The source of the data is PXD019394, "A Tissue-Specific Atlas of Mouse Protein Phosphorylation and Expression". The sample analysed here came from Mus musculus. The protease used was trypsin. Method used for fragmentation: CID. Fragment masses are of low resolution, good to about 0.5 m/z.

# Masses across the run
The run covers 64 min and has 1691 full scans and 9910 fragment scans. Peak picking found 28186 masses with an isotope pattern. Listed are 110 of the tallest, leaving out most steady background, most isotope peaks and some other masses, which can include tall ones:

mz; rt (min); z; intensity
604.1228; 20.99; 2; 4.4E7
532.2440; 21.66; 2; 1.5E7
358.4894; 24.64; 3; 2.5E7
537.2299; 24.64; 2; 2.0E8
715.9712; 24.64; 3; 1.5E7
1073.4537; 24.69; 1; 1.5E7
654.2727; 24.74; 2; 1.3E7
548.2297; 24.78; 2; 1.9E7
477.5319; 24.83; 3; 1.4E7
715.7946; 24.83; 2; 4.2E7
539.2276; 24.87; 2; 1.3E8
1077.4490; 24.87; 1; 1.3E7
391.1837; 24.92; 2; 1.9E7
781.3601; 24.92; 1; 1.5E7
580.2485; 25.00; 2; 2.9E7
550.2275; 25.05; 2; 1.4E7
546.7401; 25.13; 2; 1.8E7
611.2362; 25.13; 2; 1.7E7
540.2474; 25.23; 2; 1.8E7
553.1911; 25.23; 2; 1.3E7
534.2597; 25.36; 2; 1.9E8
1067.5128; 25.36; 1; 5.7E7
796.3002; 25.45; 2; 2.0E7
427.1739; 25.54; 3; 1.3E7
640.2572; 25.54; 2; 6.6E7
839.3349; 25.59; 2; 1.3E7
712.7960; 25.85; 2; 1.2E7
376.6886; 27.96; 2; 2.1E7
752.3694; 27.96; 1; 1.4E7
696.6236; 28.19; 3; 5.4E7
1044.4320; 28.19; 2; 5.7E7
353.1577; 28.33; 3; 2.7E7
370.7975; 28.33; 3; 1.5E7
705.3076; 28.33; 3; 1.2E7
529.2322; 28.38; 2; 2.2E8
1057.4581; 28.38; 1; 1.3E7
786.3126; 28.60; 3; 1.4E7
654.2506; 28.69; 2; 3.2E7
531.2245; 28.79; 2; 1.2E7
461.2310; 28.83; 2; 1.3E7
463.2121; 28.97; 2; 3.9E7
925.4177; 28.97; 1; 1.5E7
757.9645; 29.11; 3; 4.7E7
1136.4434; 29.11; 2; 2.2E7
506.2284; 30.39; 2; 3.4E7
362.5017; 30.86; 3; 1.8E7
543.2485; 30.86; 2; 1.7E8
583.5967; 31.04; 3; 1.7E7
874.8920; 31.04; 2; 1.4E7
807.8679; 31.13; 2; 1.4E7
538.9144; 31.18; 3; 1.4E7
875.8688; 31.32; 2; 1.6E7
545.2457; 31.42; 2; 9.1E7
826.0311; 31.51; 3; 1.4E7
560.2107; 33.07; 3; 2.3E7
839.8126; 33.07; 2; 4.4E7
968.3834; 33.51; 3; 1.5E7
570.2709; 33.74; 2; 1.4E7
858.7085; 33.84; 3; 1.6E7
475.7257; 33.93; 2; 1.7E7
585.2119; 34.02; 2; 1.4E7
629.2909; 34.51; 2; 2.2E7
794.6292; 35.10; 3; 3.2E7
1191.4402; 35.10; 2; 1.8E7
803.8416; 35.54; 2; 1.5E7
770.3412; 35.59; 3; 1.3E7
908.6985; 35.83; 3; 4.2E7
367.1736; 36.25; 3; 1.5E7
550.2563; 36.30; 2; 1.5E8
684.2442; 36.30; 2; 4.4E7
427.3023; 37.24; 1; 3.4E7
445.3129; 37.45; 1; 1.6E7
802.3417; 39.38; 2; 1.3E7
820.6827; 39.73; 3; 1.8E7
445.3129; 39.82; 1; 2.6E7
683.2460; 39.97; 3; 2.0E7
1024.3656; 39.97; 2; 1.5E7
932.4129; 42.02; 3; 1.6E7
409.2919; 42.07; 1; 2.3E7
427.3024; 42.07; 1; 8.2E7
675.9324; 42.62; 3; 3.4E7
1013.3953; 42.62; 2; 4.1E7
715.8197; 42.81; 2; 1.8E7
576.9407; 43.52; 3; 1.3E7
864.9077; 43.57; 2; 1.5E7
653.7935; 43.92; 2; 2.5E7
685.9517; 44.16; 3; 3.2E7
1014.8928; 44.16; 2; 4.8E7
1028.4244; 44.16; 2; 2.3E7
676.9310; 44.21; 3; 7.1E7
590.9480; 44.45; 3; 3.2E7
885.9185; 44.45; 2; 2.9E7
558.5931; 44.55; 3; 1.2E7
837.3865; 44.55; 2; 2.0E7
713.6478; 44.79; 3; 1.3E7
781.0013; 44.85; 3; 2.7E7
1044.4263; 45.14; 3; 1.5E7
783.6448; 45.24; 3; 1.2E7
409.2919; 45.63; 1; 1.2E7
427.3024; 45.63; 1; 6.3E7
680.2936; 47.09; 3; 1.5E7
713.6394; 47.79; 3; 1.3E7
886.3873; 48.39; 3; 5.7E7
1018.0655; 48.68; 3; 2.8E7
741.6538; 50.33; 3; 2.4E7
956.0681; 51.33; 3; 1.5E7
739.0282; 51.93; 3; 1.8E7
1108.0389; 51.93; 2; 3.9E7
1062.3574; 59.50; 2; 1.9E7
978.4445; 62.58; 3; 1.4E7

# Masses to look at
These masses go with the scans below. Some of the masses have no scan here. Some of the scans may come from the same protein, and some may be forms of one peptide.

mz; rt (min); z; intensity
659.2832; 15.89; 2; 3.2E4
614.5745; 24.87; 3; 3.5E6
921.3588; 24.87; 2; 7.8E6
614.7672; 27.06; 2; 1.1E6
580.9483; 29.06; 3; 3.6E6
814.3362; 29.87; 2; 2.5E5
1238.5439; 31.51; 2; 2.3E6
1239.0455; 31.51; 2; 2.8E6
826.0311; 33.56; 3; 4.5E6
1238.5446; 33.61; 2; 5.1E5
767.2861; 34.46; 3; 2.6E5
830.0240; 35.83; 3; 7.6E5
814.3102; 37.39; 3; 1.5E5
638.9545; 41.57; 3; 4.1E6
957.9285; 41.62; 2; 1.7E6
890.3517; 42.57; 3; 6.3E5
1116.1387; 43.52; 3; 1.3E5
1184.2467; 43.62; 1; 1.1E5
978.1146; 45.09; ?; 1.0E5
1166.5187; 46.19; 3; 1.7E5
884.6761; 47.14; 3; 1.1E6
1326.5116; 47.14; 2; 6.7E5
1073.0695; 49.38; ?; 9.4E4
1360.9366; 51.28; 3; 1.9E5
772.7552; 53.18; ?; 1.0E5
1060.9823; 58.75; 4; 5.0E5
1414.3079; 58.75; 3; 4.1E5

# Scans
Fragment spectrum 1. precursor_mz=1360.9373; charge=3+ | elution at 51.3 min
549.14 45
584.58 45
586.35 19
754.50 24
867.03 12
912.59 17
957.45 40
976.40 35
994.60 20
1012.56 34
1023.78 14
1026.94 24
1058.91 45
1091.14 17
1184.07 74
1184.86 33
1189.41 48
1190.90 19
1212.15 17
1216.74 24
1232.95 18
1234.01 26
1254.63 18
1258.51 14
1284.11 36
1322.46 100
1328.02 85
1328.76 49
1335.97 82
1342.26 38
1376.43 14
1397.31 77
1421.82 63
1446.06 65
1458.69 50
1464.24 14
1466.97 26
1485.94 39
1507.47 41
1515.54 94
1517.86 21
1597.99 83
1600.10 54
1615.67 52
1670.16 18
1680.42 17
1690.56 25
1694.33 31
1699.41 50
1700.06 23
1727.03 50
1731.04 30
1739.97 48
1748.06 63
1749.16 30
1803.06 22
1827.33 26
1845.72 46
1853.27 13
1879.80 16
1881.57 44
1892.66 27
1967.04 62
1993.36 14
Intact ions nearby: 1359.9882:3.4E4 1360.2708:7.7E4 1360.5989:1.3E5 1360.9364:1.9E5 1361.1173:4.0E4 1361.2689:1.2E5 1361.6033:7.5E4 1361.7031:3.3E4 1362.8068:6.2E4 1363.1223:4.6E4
Explained peaks: y14 1507.47; y14++ 754.50; y21++ 1184.07; y22++ +P 1232.95; y25++ +DIT 1397.31; y26++ +P 1446.06; b9 976.40; b11 +NV 1189.41; b15 1615.67; b34++ 1845.72; b36++ +DQ 1967.04; y23-H3PO4++ 1234.01; b28-H3PO4++ 1485.94; b32-H3PO4++ 1699.41; a12 1258.51; b33-H3PO4++ or b32++ 1748.06; parent-H3PO4+++ 1328.02
Call: TGDYHESEGNVPDITPLST[Phospho]PDVS[Phospho]PAQSLELGQPPDQK at M+2
Match confidence: 40%
Competing matches: TGDYHESEGNVPDITPLS[Phospho]TPDVS[Phospho]PAQSLELGQPPDQK at M+2 [20%]; TGDYHESEGNVPDITPLS[Phospho]T[Phospho]PDVSPAQSLELGQPPDQK at M+2 [10%]; TGDYHESEGNVPDITPLS[Phospho]T[Phospho]PDVSPAQSLELGQ[Deamidated]PPDQK at M+1 [5%]
Protein: Cilia- and flagella-associated protein 97 (Cfap97, Q6ZPR1), if the peptide is right

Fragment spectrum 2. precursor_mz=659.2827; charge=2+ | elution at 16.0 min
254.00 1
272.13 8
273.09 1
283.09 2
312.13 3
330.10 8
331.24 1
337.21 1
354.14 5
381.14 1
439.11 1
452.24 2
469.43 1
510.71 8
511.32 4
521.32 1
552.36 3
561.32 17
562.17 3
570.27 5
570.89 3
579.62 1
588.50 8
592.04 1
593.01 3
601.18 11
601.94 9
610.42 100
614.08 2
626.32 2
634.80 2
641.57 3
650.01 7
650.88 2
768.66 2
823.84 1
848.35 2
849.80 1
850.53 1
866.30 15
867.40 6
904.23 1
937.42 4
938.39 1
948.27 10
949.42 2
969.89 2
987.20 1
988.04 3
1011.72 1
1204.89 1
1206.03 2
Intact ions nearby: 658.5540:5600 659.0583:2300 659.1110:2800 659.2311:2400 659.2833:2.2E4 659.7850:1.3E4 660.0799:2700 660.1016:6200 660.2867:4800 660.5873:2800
Explained peaks: y2 +PR 272.13; y7 866.30; y8 +A 937.42; b4 452.24; y5-H3PO4 570.27; y7-H2O 848.35; y9-H3PO4++ 510.71; b3-H3PO4 283.09; b4-H3PO4 354.14; b6-H3PO4 552.36; b9-H3PO4 948.27; parent-H3PO4++ 610.42; y7 isotope 867.40; y8 isotope 938.39; b9-H3PO4 isotope 949.42
Call: AQT[Phospho]APTKTS[Phospho]PR
Match confidence: 95%
Protein: E3 ubiquitin-protein ligase TRIP12 (Trip12, G5E870)

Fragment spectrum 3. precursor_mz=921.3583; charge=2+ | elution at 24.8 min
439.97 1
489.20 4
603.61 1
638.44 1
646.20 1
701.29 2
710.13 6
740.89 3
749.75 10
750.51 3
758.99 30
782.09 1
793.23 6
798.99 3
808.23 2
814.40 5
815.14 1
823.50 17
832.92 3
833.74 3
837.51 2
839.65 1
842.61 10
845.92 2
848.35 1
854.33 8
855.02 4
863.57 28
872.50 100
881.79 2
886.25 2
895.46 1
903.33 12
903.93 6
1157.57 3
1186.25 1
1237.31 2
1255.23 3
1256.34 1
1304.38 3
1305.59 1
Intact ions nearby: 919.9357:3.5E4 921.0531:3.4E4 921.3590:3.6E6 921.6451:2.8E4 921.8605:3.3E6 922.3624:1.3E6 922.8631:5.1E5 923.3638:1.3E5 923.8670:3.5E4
Explained peaks: y5 489.20; y11 1304.38; y13++ +PD 758.99; y14++ +S[Phospho] 842.61; y8-NH3 854.33; y13-H2O++ 749.75; y14-H3PO4++ 793.23; b11-H3PO4 1255.23; parent-H3PO4++ 872.50; b11-H3PO4 isotope 1256.34
Call: SAS[Phospho]PDYNRTNS[Phospho]PSSAK
Match confidence: 75%
Competing matches: SASPDY[Phospho]NRTNS[Phospho]PSSAK [5%]
Protein: E3 ubiquitin-protein ligase TRIP12 (Trip12, G5E870)

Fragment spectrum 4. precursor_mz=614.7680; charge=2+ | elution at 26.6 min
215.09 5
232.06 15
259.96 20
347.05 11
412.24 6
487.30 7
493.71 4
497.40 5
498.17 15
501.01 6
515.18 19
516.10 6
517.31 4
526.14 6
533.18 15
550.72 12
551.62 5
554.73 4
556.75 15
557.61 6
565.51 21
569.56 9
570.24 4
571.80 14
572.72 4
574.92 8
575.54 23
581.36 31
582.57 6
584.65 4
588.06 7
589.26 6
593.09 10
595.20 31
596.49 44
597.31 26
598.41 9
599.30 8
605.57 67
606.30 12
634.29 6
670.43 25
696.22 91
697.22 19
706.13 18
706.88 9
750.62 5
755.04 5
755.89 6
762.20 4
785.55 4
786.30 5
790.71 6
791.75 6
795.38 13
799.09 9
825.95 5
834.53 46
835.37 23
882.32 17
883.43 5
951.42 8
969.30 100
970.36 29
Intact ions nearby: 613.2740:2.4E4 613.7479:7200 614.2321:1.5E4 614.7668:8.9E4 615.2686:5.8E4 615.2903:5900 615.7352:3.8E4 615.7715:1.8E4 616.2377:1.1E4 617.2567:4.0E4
Explained peaks: y4 498.17; y5 +P 595.20; y6 +T 696.22; y7 +V 795.38; y8 +S 882.32; y9 +S 969.30; b2 +C[Carbamidomethyl]V 259.96; b3 +S 347.05; b5 +SV 533.18; b6 +T 634.29; y9-H2O 951.42; b5-H2O 515.18; a2 232.06; parent-H2O++ 605.57; b5-H2O isotope 516.10; y6 isotope 697.22; y8 isotope 883.43; y9 isotope 970.36
Call: C[Carbamidomethyl]VSSVTPSS[Phospho]PK
Match confidence: 70%
Competing matches: C[Carbamidomethyl]VSSVTPS[Phospho]SPK [25%]
Protein: Cilia- and flagella-associated protein 97 (Cfap97, Q6ZPR1)

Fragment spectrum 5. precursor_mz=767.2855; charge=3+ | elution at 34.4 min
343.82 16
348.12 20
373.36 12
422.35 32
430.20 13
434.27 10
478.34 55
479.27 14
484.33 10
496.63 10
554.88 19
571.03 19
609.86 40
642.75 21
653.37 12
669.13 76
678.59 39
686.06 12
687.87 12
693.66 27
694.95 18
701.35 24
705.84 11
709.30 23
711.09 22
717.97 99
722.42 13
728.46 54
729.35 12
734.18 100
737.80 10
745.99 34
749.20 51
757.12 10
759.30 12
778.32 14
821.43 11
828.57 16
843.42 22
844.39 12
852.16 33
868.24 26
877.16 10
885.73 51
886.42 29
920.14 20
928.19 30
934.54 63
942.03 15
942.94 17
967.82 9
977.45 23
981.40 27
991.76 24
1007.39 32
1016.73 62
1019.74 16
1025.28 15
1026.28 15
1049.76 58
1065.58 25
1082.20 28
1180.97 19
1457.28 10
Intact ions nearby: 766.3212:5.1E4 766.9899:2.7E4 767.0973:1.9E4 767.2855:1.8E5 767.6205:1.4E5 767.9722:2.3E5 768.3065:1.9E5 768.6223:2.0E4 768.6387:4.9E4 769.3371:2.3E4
Explained peaks: y4 478.34; y6 +ST[Phospho] 745.99; y7 +P 843.42; y7++ 422.35; y10++ +PDY 609.86; y12++ +PQ 722.42; y14++ +C[Carbamidomethyl]S[Phospho] 885.73; y15++ +P 934.54; y16++ +D 991.76; y17++ +D 1049.76; b9 1082.20; b12 +PDY 1457.28; b14++ +PS 821.43; y16-H3PO4++ 942.94; parent-H3PO4+++ 734.18; y4 isotope 479.27; y7 isotope 844.39
Call: AMDDPC[Carbamidomethyl]S[Phospho]PQPDYPST[Phospho]PPHK
Match confidence: 70%
Competing matches: AMDDPC[Carbamidomethyl]S[Phospho]PQPDYPS[Phospho]TPPHK [30%]
Protein: Wee1-like protein kinase (Wee1, P47810)

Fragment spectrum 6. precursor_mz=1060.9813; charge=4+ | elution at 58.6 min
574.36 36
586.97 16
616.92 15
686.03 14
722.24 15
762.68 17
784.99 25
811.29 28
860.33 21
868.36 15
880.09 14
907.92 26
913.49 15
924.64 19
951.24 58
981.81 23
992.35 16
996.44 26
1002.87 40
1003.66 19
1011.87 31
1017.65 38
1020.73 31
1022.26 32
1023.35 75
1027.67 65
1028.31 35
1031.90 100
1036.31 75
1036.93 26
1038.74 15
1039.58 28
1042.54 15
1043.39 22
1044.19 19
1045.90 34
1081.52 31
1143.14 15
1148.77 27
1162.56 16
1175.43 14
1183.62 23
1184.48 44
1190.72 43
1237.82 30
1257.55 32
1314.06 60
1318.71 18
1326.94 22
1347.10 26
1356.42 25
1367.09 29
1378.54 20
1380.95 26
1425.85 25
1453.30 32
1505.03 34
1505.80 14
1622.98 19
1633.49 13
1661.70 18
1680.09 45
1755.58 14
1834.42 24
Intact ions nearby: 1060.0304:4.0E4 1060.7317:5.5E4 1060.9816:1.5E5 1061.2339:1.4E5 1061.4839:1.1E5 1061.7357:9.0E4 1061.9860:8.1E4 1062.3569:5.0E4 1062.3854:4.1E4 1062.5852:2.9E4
Explained peaks: none
Call: none found

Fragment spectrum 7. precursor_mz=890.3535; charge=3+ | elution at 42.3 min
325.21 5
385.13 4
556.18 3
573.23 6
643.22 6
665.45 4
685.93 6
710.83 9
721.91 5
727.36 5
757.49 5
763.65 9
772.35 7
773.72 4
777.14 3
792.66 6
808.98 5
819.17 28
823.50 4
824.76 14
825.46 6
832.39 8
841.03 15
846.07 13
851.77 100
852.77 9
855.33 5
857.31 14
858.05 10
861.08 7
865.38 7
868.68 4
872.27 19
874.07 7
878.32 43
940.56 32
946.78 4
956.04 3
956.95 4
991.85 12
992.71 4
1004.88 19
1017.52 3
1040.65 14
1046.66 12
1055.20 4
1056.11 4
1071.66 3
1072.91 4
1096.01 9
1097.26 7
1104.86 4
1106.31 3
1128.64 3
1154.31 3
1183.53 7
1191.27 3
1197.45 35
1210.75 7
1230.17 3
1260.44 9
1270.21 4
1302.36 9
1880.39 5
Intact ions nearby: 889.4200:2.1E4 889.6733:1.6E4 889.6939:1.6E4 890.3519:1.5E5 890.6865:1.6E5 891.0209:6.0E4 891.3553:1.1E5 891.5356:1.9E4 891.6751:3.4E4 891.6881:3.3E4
Explained peaks: y5 556.18; y10 1183.53; y15++ 940.56; y16++ +E 1004.88; y17++ +A 1040.65; y20++ +SVQ 1197.45; b14++ 851.77; y16-H3PO4++ 956.04; y17-H3PO4++ 991.85; y19-H2O+++ 763.65; b5-NH3 573.23; b7-H2O 772.35; b9-NH3 1017.52; parent-H3PO4+++ 858.05
Call: QFSVQAEDERES[Phospho]TDDES[Phospho]NPLGR
Match confidence: 55%
Competing matches: QFSVQAEDERES[Phospho]T[Phospho]DDESNPLGR [20%]; QFSVQAEDEREST[Phospho]DDES[Phospho]NPLGR [10%]
Protein: E3 ubiquitin-protein ligase TRIP12 (Trip12, G5E870)

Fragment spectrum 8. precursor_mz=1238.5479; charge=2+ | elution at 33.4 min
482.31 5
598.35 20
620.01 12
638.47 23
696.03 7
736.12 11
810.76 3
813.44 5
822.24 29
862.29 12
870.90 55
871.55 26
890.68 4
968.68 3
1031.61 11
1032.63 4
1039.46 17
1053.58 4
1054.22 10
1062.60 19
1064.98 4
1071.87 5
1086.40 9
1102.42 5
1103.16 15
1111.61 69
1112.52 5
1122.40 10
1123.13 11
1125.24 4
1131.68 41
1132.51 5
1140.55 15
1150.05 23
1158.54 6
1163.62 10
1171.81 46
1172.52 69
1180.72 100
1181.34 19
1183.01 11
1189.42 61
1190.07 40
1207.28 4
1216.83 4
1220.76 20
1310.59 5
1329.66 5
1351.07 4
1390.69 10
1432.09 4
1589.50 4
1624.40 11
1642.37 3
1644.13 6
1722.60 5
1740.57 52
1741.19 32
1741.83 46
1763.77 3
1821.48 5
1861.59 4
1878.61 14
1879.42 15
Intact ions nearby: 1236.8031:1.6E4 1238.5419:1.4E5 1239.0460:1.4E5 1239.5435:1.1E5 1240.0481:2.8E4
Explained peaks: y5 598.35; y9 1039.46; y12 +PSS[Phospho] 1390.69; y12++ 696.03; y16 1740.57; y16++ 870.90; y21++ 1111.61; b7 736.12; b11 1086.40; b18 1878.61; y15-H2O++ 813.44; y16-H2O 1722.60; y21-H3PO4++ 1062.60; b13-H3PO4 1172.52; b18-NH3 1861.59; a9 862.29; y11-H2O++ or b7-H3PO4 638.47; y15++ or y16-H3PO4++ 822.24; parent-H3PO4++ 1189.42; b18 isotope 1879.42
Call: S[Phospho]SPPATDPGPVPSS[Phospho]PSQEPPTKR
Match confidence: 40%
Competing matches: SS[Phospho]PPATDPGPVPSS[Phospho]PSQEPPTKR [30%]; S[Phospho]SPPATDPGPVPS[Phospho]SPSQEPPTKR [10%]; SS[Phospho]PPATDPGPVPS[Phospho]SPSQEPPTKR [10%]
Protein: UBX domain-containing protein 1 (Ubxn1, Q922Y1)

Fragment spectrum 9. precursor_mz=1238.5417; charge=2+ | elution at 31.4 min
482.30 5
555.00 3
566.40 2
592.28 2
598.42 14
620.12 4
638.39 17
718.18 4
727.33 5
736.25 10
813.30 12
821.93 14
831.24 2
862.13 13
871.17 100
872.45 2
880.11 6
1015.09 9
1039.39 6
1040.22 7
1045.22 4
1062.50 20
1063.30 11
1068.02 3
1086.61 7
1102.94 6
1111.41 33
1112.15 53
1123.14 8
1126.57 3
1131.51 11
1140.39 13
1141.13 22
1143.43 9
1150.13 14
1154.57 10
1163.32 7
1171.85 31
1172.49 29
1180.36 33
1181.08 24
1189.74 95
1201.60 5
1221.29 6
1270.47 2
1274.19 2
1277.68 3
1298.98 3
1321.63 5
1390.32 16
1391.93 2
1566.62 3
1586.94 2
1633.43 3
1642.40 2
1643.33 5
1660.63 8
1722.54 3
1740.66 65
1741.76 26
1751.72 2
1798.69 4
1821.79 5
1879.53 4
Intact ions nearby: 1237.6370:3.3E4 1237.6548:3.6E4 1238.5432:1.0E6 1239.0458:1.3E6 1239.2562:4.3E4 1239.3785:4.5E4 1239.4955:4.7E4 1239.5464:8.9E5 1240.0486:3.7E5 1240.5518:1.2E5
Explained peaks: y5 598.42; y6 +E 727.33; y9 +PSQ 1039.39; y12 +PSS[Phospho] 1390.32; y16 1740.66; y16++ 871.17; y21++ 1111.41; b7 736.25; b11 1086.61; b13 +PS 1270.47; y15-H2O++ 813.30; y16-H3PO4++ 821.93; y21-H3PO4++ 1062.50; b7-H2O 718.18; b13-H3PO4 1172.49; b7-H3PO4 or y11-H2O++ 638.39; a9 or y16-H2O++ 862.13; parent-H3PO4++ 1189.74; y16 isotope 1741.76
Call: SS[Phospho]PPATDPGPVPSS[Phospho]PSQEPPTKR
Match confidence: 50%
Competing matches: SS[Phospho]PPATDPGPVPS[Phospho]SPSQEPPTKR [25%]; S[Phospho]SPPATDPGPVPSS[Phospho]PSQEPPTKR [15%]; S[Phospho]SPPATDPGPVPS[Phospho]SPSQEPPTKR [5%]
Protein: UBX domain-containing protein 1 (Ubxn1, Q922Y1)

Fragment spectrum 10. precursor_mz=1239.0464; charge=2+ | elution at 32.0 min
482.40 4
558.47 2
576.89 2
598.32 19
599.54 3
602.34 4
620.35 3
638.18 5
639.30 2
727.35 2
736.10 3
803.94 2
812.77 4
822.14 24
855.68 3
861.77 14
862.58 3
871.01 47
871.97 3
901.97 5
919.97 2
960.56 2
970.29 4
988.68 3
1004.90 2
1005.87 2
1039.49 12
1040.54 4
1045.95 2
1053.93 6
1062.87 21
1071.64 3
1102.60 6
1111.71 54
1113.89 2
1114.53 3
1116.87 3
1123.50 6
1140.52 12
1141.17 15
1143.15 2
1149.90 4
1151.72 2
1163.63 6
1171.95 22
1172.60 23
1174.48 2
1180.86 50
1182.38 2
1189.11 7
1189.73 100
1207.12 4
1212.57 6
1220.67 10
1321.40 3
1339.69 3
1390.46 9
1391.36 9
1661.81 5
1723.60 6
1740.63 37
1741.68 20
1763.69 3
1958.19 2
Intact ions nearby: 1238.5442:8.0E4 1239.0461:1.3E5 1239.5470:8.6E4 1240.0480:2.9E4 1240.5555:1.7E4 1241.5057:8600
Explained peaks: y5 598.32; y6 +E 727.35; y9 +PSQ 1039.49; y12 +PSS[Phospho] 1390.46; y16 1740.63; y16++ 871.01; y21++ 1111.71; b7 736.10; y16-NH3 1723.60; y16-H2O++ 861.77; y20-H2O++ 1053.93; b7-H3PO4 638.18; b13-H3PO4 1172.60; b14-H3PO4 1339.69; y16-H3PO4++ or y15++ 822.14; y20++ or y21-H3PO4++ 1062.87; parent-H3PO4++ 1189.73; b7-H3PO4 isotope 639.30; y9 isotope 1040.54; y12 isotope 1391.36; y16 isotope 1741.68
Call: SS[Phospho]PPATDPGPVPSS[Phospho]PSQEPPTKR at M+1
Match confidence: 40%
Competing matches: S[Phospho]SPPATDPGPVPSS[Phospho]PSQEPPTKR at M+1 [35%]; SS[Phospho]PPATDPGPVPS[Phospho]SPSQEPPTKR at M+1 [5%]; S[Phospho]SPPATDPGPVPS[Phospho]SPSQEPPTKR at M+1 [5%]
Protein: UBX domain-containing protein 1 (Ubxn1, Q922Y1)

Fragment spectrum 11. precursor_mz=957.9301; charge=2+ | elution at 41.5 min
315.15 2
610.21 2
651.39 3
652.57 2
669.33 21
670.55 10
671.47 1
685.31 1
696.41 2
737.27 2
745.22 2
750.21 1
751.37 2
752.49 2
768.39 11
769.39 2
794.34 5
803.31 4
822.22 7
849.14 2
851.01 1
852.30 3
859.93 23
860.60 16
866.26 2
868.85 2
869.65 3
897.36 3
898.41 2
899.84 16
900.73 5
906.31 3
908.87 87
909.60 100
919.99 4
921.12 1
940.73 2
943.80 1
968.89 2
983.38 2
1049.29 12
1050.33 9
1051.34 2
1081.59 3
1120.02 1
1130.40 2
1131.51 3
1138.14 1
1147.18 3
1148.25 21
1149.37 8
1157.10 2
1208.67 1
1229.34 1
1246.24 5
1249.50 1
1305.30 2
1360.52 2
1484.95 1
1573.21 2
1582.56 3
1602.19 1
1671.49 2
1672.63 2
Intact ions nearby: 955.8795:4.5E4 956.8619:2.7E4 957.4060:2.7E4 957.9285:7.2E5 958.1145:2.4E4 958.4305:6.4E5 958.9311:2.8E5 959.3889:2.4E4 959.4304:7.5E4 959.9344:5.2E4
Explained peaks: y6 669.33; y7 +V 768.39; y8 +E 897.36; y10 +LA 1081.59; y14++ 794.34; b5 610.21; b10 1147.18; b11 +V 1246.24; b15 1671.49; y6-H2O 651.39; b10-H3PO4 1049.29; b11-H3PO4 1148.25; b14-H2O 1582.56; parent-H3PO4++ 908.87; y7 isotope 769.39; y8 isotope 898.41; b10-H3PO4 isotope 1050.33; b11-H3PO4 isotope 1149.37; b15 isotope 1672.63
Call: LVDS[Phospho]DGS[Phospho]LAEVPKEAPK
Match confidence: 99%
Protein: Metalloreductase STEAP3 (Steap3, Q8CI59)

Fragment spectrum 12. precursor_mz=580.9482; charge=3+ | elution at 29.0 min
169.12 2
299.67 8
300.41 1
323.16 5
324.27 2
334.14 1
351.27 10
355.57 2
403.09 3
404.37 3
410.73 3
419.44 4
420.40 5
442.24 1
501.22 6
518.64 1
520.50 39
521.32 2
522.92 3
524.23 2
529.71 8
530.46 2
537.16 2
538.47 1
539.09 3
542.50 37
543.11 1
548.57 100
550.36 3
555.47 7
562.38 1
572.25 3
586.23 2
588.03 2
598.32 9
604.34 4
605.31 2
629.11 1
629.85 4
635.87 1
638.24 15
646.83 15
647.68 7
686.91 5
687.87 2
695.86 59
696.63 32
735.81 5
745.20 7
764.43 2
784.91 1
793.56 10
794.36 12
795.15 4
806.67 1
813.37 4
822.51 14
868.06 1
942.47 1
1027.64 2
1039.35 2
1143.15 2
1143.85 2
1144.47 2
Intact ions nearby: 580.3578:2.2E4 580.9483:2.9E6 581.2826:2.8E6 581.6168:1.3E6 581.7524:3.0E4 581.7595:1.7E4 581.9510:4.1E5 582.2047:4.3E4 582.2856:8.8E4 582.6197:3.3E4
Explained peaks: y3 +TKR 404.37; y4 +P 501.22; y5 +P 598.32; y5++ 299.67; y8 +SQE 942.47; y9 +P 1039.35; y9++ 520.50; y12++ +PSS[Phospho] 695.86; y14++ +PV 794.36; y14+++ 529.71; y15++ +G 822.51; y11-H2O++ 638.24; y12-H3PO4++ 646.83; y12-H2O++ 686.91; y15-H2O++ 813.37; a4 323.16; b4 or b8-H3PO4++ 351.27; parent-H3PO4+++ 548.57
Call: PGPVPSS[Phospho]PSQEPPTKR
Match confidence: 60%
Competing matches: PGPVPS[Phospho]SPSQEPPTKR [35%]
Protein: UBX domain-containing protein 1 (Ubxn1, Q922Y1)

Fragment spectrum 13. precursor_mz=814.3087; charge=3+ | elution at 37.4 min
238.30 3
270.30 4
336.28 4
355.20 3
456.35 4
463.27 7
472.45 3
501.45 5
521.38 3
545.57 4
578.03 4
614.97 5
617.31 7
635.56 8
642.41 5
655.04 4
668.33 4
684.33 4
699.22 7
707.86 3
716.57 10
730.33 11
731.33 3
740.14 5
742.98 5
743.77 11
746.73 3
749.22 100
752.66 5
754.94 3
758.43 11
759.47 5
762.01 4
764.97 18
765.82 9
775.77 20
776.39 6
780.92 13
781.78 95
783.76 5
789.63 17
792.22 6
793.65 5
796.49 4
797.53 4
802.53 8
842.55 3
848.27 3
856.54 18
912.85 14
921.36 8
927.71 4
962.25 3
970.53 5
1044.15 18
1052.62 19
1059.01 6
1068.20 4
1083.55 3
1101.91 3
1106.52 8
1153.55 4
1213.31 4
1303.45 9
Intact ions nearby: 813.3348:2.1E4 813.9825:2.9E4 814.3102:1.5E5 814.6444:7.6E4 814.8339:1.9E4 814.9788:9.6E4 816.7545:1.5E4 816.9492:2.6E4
Explained peaks: y10++ 684.33; y13++ +SEQ 856.54; y14++ +I 912.85; y15++ +D 970.53; y16++ +F 1044.15; b3 +[Gln->pyro-Glu]-QKD 355.20; b5 +FD 617.31; b6 +I 730.33; b11 1303.45; y10-H3PO4++ 635.56; y11-H3PO4++ 699.22; y15-H3PO4++ 921.36; y17-H3PO4++ 1052.62; parent-H3PO4+++ 781.78; b6 isotope 731.33
Call: [Gln->pyro-Glu]-QKDFDISEQNDS[Phospho]S[Phospho]DEEKQR
Match confidence: 95%
Protein: DnaJ homolog subfamily C member 1 (Dnajc1, Q61712)

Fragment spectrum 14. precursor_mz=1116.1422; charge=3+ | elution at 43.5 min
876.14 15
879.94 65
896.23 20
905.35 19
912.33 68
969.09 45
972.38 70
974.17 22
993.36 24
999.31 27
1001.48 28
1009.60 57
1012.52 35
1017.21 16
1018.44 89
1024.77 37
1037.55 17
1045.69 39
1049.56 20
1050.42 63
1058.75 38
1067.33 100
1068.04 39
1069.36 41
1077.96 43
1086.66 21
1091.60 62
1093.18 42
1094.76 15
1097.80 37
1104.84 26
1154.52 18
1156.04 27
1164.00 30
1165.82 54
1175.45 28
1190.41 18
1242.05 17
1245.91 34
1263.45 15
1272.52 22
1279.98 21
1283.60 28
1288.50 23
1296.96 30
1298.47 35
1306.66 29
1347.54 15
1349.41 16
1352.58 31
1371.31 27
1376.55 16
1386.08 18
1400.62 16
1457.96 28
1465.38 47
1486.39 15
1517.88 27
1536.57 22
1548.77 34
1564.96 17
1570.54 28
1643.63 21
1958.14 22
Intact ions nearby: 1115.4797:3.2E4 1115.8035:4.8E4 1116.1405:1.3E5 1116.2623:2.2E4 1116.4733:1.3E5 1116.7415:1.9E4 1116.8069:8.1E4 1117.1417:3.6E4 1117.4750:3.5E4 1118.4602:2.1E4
Explained peaks: y8 896.23; y12 1298.47; y14 +TS 1486.39; y21++ 1037.55; y27++ 1288.50; y29++ +GA 1352.58; y31++ +PQ 1465.38; b10 912.33; b11 +S 999.31; b14 +SSV 1272.52; b16 +AG 1400.62; b20++ 879.94; b23++ +TTS 1024.77; b33-H2O++ 1548.77; b12 or y22++ 1086.66; y15-NH3 or b18 1570.54
Call: TDEAPQGAAASSSVAGAVGMTTSGESESDDSEMGR at M+1
Match confidence: 90%
Protein: E3 ubiquitin-protein ligase TRIP12 (Trip12, G5E870)

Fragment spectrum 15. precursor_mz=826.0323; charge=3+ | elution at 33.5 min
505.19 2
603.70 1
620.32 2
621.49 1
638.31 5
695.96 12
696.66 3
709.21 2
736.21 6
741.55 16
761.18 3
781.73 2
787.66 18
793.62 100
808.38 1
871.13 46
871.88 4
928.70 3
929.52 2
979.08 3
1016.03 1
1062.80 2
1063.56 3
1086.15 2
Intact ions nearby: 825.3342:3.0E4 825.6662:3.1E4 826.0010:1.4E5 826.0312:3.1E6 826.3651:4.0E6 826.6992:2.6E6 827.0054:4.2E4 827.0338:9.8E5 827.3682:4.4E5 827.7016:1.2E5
Explained peaks: y12++ 695.96; y16++ 871.13; y17++ +D 928.70; y18++ +T 979.08; y21+++ +PPA 741.55; b7 736.21; y13-H3PO4++ 696.66; parent-H3PO4+++ 793.62
Call: SS[Phospho]PPATDPGPVPSS[Phospho]PSQEPPTKR
Match confidence: 50%
Competing matches: SS[Phospho]PPATDPGPVPSSPSQEPPT[Phospho]KR [10%]; SS[Phospho]PPATDPGPVPSSPS[Phospho]QEPPTKR [10%]; S[Phospho]SPPATDPGPVPSS[Phospho]PSQEPPTKR [5%]
Protein: UBX domain-containing protein 1 (Ubxn1, Q922Y1), if the peptide is right

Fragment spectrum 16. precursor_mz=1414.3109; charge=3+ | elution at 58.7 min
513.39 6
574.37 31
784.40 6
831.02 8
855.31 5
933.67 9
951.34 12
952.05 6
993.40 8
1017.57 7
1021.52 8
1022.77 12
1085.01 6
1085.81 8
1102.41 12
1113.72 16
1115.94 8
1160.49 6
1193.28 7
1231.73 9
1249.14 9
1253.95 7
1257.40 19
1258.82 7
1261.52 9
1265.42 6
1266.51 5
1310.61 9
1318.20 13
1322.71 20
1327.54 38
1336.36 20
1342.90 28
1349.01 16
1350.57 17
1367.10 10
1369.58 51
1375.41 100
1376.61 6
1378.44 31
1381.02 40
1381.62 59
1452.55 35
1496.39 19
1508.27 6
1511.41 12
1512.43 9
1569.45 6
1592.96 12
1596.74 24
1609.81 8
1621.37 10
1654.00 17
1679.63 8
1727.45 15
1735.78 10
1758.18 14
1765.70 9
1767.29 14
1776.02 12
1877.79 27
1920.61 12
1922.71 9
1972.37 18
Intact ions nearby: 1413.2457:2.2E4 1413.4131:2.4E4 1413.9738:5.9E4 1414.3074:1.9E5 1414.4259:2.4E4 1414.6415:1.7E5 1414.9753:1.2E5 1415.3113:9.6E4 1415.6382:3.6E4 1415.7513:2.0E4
Explained peaks: y5 574.37; y7 +PL 784.40; y8 +S[Phospho] 951.34; y10 +S[Phospho]M 1249.14; y11 +S 1336.36; y13 +GD 1508.27; y28++ 1609.81; y31++ +PVN 1765.70; y33++ +PQ 1877.79; y35+++ +PK 1327.54; b9 1021.52; b11 +PL 1231.73; b12 +F 1378.44; b15++ +QDS 855.31; b18++ +PDL 1017.57; b20++ +GL 1102.41; b26++ 1452.55; b27++ +S 1496.39; y15-H3PO4++ 831.02; y22-H2O++ 1257.40; b30-H3PO4++ 1679.63; a9 993.40; b24++ or y24++ 1367.10; parent-H3PO4+++ 1381.62
Call: FIPKPQPVNPLFQDSPDLGLDYYSGDSS[Phospho]MS[Phospho]PLPSQSR at M+1
Match confidence: 55%
Competing matches: FIPKPQPVNPLFQDSPDLGLDYYSGDS[Phospho]SMS[Phospho]PLPSQSR at M+1 [30%]; FIPKPQPVNPLFQDSPDLGLDYYS[Phospho]GDSSMS[Phospho]PLPSQSR at M+1 [5%]
Protein: Transcription factor Gibbin (Ahdc1, Q6PAL7)

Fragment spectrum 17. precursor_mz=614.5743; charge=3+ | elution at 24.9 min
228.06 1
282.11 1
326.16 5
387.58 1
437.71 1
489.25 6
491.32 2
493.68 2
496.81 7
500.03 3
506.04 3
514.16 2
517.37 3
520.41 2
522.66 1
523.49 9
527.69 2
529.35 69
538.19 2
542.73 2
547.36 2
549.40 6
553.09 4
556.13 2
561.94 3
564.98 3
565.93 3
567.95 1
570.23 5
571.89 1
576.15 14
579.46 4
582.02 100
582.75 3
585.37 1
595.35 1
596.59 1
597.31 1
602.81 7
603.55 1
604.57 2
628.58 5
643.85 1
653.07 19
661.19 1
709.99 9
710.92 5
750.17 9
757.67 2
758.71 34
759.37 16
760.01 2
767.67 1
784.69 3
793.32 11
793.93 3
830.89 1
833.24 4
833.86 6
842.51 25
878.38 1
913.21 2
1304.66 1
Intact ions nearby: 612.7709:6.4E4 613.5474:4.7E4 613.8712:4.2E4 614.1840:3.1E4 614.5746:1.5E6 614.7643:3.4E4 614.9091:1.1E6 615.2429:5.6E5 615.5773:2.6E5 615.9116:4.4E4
Explained peaks: y5 489.25; y6 +S 576.15; y9++ +RT[Phospho]N 514.16; y11++ +YN 653.07; y13++ +PD 758.71; y14++ +S[Phospho] 842.51; b3 +SAS[Phospho] 326.16; y13-H3PO4++ 709.99; y14-H3PO4++ 793.32; y14-H2O++ 833.24; y14-H3PO4+++ 529.35; y15-H3PO4+++ 553.09; b11-H3PO4++ 628.58; y13-H2O++ or y13-NH3++ 750.17; parent-H3PO4+++ 582.02
Call: SAS[Phospho]PDYNRT[Phospho]NSPSSAK
Match confidence: 50%
Competing matches: SAS[Phospho]PDYNRTNS[Phospho]PSSAK [35%]; SAS[Phospho]PDY[Phospho]NRTNSPSSAK [5%]
Protein: E3 ubiquitin-protein ligase TRIP12 (Trip12, G5E870)

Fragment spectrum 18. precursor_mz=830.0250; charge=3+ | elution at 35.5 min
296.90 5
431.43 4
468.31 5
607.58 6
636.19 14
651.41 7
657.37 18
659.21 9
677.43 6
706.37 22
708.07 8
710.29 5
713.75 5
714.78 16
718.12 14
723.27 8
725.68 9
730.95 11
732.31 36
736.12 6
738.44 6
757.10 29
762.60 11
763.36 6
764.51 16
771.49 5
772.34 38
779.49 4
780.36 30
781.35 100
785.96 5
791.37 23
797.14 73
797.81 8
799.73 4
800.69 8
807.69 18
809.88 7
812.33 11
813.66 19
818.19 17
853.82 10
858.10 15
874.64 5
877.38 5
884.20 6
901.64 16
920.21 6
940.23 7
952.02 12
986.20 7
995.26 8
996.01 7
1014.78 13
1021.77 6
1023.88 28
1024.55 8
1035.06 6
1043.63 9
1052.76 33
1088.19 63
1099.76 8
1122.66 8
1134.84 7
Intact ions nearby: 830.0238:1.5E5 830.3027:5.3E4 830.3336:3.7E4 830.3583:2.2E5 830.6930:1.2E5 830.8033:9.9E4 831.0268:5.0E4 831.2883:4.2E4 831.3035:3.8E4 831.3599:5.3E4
Explained peaks: y5 657.37; y11++ 706.37; y12++ +T 757.10; y14++ +AM 858.10; y15++ +S 901.64; y16++ +T 952.02; y18++ +GS 1023.88; y19++ +G 1052.76; y20++ +A 1088.19; y20+++ 725.68; y12-H3PO4++ 708.07; y19-H2O++ 1043.63; b14-H2O++ 636.19; parent-H3PO4+++ 797.14
Call: ALEAGGSTSAMTPDS[Phospho]PPT[Phospho]PTQRR
Match confidence: 75%
Competing matches: ALEAGGSTSAMTPDS[Phospho]PPTPT[Phospho]QRR [10%]; ALEAGGSTSAMT[Phospho]PDSPPT[Phospho]PTQRR [5%]
Protein: Interferon gamma receptor 1 (Ifngr1, P15261)

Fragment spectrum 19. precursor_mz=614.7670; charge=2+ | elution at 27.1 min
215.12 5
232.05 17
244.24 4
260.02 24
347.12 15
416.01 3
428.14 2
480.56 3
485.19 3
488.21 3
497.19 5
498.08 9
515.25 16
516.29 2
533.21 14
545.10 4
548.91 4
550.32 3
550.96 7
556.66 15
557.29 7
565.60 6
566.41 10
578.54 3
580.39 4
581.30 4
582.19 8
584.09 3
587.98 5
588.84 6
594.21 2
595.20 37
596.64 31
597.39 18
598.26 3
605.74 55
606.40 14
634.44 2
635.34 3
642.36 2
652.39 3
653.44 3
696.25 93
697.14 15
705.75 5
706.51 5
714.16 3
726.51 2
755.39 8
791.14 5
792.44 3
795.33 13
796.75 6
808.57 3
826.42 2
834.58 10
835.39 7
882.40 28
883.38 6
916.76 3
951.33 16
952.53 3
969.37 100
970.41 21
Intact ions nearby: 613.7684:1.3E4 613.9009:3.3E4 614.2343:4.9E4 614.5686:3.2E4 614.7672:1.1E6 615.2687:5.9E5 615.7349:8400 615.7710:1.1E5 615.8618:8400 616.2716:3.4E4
Explained peaks: y2 +PK 244.24; y4 +SS[Phospho] 498.08; y5 +P 595.20; y6 +T 696.25; y7 +V 795.33; y8 +S 882.40; y9 +S 969.37; b2 +C[Carbamidomethyl]V 260.02; b3 +S 347.12; b5 +SV 533.21; y5-H3PO4 497.19; y9-H2O 951.33; b5-H2O 515.25; a2 232.05; parent-H2O++ 605.74; b5-H2O isotope 516.29; y6 isotope 697.14; y8 isotope 883.38; y9-H2O isotope 952.53
Call: C[Carbamidomethyl]VSSVTPSS[Phospho]PK
Match confidence: 80%
Competing matches: C[Carbamidomethyl]VSSVTPS[Phospho]SPK [20%]
Protein: Cilia- and flagella-associated protein 97 (Cfap97, Q6ZPR1)

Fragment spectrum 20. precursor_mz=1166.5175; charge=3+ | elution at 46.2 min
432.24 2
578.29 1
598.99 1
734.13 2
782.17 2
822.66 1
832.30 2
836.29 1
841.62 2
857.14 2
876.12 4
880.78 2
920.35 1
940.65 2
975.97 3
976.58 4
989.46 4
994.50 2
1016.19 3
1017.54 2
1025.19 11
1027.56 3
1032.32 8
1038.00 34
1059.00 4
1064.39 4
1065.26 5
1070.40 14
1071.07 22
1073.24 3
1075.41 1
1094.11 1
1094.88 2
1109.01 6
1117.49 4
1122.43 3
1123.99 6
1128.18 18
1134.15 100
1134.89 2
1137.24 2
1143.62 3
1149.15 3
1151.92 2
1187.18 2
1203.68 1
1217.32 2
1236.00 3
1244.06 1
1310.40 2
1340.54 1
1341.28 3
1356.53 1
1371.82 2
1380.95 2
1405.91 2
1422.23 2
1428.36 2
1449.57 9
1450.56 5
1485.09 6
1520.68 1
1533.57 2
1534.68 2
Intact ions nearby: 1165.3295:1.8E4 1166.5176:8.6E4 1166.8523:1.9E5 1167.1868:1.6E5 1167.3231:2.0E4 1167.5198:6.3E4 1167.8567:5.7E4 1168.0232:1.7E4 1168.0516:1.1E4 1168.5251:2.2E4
Explained peaks: y10 994.50; y15 1449.57; y24++ 1236.00; y32+++ 1070.40; b10 1027.56; b19++ 1025.19; b30++ 1533.57; y31-H2O+++ 1032.32; b17-H3PO4++ 876.12; b18-H3PO4++ 940.65; b19-H3PO4++ 975.97; b27-H3PO4++ 1341.28; b30-H3PO4++ 1485.09; y31+++ or y32-H3PO4+++ 1038.00; parent-H3PO4+++ 1134.15; y15 isotope 1450.56
Call: [Acetyl]-MDPQAATGRGPGERS[Phospho]SQEAPSAEAGFATADLSGR
Match confidence: 45%
Competing matches: [Acetyl]-MDPQAATGRGPGERSS[Phospho]QEAPSAEAGFATADLSGR [40%]
Protein: Coordinator of PRMT5 and differentiation stimulator (Coprs, Q9CQ13)

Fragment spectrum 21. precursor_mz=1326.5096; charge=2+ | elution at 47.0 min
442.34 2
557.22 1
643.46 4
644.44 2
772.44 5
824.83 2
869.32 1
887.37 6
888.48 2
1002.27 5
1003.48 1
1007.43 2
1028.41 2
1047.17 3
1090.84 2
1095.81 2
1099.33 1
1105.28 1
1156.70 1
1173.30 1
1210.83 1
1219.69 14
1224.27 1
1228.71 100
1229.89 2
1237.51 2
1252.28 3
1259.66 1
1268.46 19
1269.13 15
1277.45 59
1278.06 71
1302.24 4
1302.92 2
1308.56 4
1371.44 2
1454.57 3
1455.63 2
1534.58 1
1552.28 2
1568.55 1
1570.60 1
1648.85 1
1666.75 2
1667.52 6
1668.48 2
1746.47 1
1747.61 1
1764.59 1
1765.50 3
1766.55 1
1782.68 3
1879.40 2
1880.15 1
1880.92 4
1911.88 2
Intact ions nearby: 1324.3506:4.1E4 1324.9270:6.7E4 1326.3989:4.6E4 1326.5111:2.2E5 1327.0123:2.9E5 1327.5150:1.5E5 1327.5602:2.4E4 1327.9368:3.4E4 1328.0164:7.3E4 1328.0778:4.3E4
Explained peaks: y4 442.34; y6 +SN 643.46; y7 +E 772.44; y8 +D 887.37; y9 +D 1002.27; b14 1765.50; b15 +D 1880.92; y11-H3PO4 1252.28; y14-H3PO4 1666.75; b14-H3PO4 1667.52; b15-H3PO4 1782.68; b16-H3PO4 1911.88; parent-H3PO4++ 1277.45; b14-H3PO4 isotope 1668.48; b14 isotope 1766.55
Call: [Gln->pyro-Glu]-QFSVQAEDERES[Phospho]T[Phospho]DDESNPLGR
Match confidence: 98%
Protein: E3 ubiquitin-protein ligase TRIP12 (Trip12, G5E870)

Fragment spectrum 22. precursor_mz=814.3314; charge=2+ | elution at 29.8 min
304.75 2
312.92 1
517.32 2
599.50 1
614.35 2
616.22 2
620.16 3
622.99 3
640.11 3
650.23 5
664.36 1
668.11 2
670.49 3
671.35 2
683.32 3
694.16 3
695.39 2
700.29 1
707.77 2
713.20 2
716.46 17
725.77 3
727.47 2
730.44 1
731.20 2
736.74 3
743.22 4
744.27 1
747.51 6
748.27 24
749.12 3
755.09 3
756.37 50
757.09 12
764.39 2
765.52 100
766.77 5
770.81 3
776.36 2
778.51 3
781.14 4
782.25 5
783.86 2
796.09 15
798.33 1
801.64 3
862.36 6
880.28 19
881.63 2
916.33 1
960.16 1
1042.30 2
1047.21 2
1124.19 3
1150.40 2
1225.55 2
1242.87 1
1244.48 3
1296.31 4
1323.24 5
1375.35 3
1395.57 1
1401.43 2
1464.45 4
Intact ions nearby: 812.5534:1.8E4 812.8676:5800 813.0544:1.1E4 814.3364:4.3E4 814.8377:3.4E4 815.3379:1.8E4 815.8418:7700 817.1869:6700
Explained peaks: y8 880.28; y13++ 770.81; b6 748.27; b11 1323.24; y8-H3PO4 782.25; y8-H2O 862.36; y12-H3PO4++ 640.11; b6-H3PO4 650.23; b6-NH3 731.20; b11-H3PO4 1225.55; b12-H3PO4 1296.31; b13-NH3 1464.45; parent-H3PO4++ 765.52; b6 isotope 749.12
Call: SYS[Phospho]SKDPS[Phospho]PTLASK
Match confidence: 30%
Competing matches: SYSS[Phospho]KDPS[Phospho]PTLASK [25%]
Protein: Signal-induced proliferation-associated 1-like protein 1 (Sipa1l1, Q8C0T5), if the peptide is right

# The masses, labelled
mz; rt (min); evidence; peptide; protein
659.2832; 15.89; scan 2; AQT[Phospho]APTKTS[Phospho]PR; Trip12
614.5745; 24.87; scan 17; SAS[Phospho]PDYNRT[Phospho]NSPSSAK (site uncertain); Trip12
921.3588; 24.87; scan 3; SAS[Phospho]PDYNRTNS[Phospho]PSSAK (site uncertain); Trip12
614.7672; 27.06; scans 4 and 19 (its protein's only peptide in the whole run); C[Carbamidomethyl]VSSVTPSS[Phospho]PK (site uncertain); Cfap97 (rests on one peptide)
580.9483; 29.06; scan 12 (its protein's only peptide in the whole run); PGPVPSS[Phospho]PSQEPPTKR (site uncertain); Ubxn1 (rests on one peptide)
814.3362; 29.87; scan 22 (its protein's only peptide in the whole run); SYS[Phospho]SKDPS[Phospho]PTLASK (only a guess); Sipa1l1, if the peptide is right (rests on one peptide)
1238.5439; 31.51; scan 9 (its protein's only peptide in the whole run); SS[Phospho]PPATDPGPVPSS[Phospho]PSQEPPTKR (site uncertain); Ubxn1 (rests on one peptide)
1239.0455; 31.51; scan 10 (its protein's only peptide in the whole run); SS[Phospho]PPATDPGPVPSS[Phospho]PSQEPPTKR at M+1 (site uncertain); Ubxn1 (rests on one peptide)
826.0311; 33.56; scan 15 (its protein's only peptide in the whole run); SS[Phospho]PPATDPGPVPSS[Phospho]PSQEPPTKR (uncertain); Ubxn1, if the peptide is right (rests on one peptide)
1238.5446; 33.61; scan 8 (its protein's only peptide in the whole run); S[Phospho]SPPATDPGPVPSS[Phospho]PSQEPPTKR (site uncertain); Ubxn1 (rests on one peptide)
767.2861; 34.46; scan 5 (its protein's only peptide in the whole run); AMDDPC[Carbamidomethyl]S[Phospho]PQPDYPST[Phospho]PPHK (site uncertain); Wee1 (rests on one peptide)
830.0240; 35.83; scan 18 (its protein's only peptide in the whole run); ALEAGGSTSAMTPDS[Phospho]PPT[Phospho]PTQRR (site uncertain); Ifngr1 (rests on one peptide)
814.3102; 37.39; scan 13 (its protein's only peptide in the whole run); [Gln->pyro-Glu]-QKDFDISEQNDS[Phospho]S[Phospho]DEEKQR; Dnajc1 (rests on one peptide)
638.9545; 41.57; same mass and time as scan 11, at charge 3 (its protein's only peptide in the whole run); LVDS[Phospho]DGS[Phospho]LAEVPKEAPK; Steap3 (rests on one peptide)
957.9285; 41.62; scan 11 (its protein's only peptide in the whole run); LVDS[Phospho]DGS[Phospho]LAEVPKEAPK; Steap3 (rests on one peptide)
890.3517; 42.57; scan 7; QFSVQAEDERES[Phospho]TDDES[Phospho]NPLGR (site uncertain); Trip12
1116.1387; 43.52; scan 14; TDEAPQGAAASSSVAGAVGMTTSGESESDDSEMGR at M+1; Trip12
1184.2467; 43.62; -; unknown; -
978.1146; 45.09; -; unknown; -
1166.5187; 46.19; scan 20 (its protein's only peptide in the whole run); [Acetyl]-MDPQAATGRGPGERS[Phospho]SQEAPSAEAGFATADLSGR (site uncertain); Coprs (rests on one peptide)
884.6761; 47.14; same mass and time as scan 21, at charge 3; [Gln->pyro-Glu]-QFSVQAEDERES[Phospho]T[Phospho]DDESNPLGR; Trip12
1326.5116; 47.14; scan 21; [Gln->pyro-Glu]-QFSVQAEDERES[Phospho]T[Phospho]DDESNPLGR; Trip12
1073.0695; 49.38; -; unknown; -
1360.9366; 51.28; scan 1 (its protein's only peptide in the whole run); TGDYHESEGNVPDITPLST[Phospho]PDVS[Phospho]PAQSLELGQPPDQK at M+2 (only a guess); Cfap97, if the peptide is right (rests on one peptide)
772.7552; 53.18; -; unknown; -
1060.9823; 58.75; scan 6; unknown; -
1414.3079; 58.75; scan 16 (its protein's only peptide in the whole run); FIPKPQPVNPLFQDSPDLGLDYYSGDSS[Phospho]MS[Phospho]PLPSQSR at M+1 (site uncertain); Ahdc1 (rests on one peptide)

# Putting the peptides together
- Scans 2, 3, 7, 14, 17 and 21: 4 peptides of E3 ubiquitin-protein ligase TRIP12 (Trip12, G5E870). These scans cover residues 75-90, 373-407, 1398-1419 and 1452-1462 of its 2025 residues.
- Scans 8, 9, 10 and 12: 2 peptides of UBX domain-containing protein 1 (Ubxn1, Q922Y1). These scans cover residues 187-209 of its 297 residues. Scan 15 may belong here too.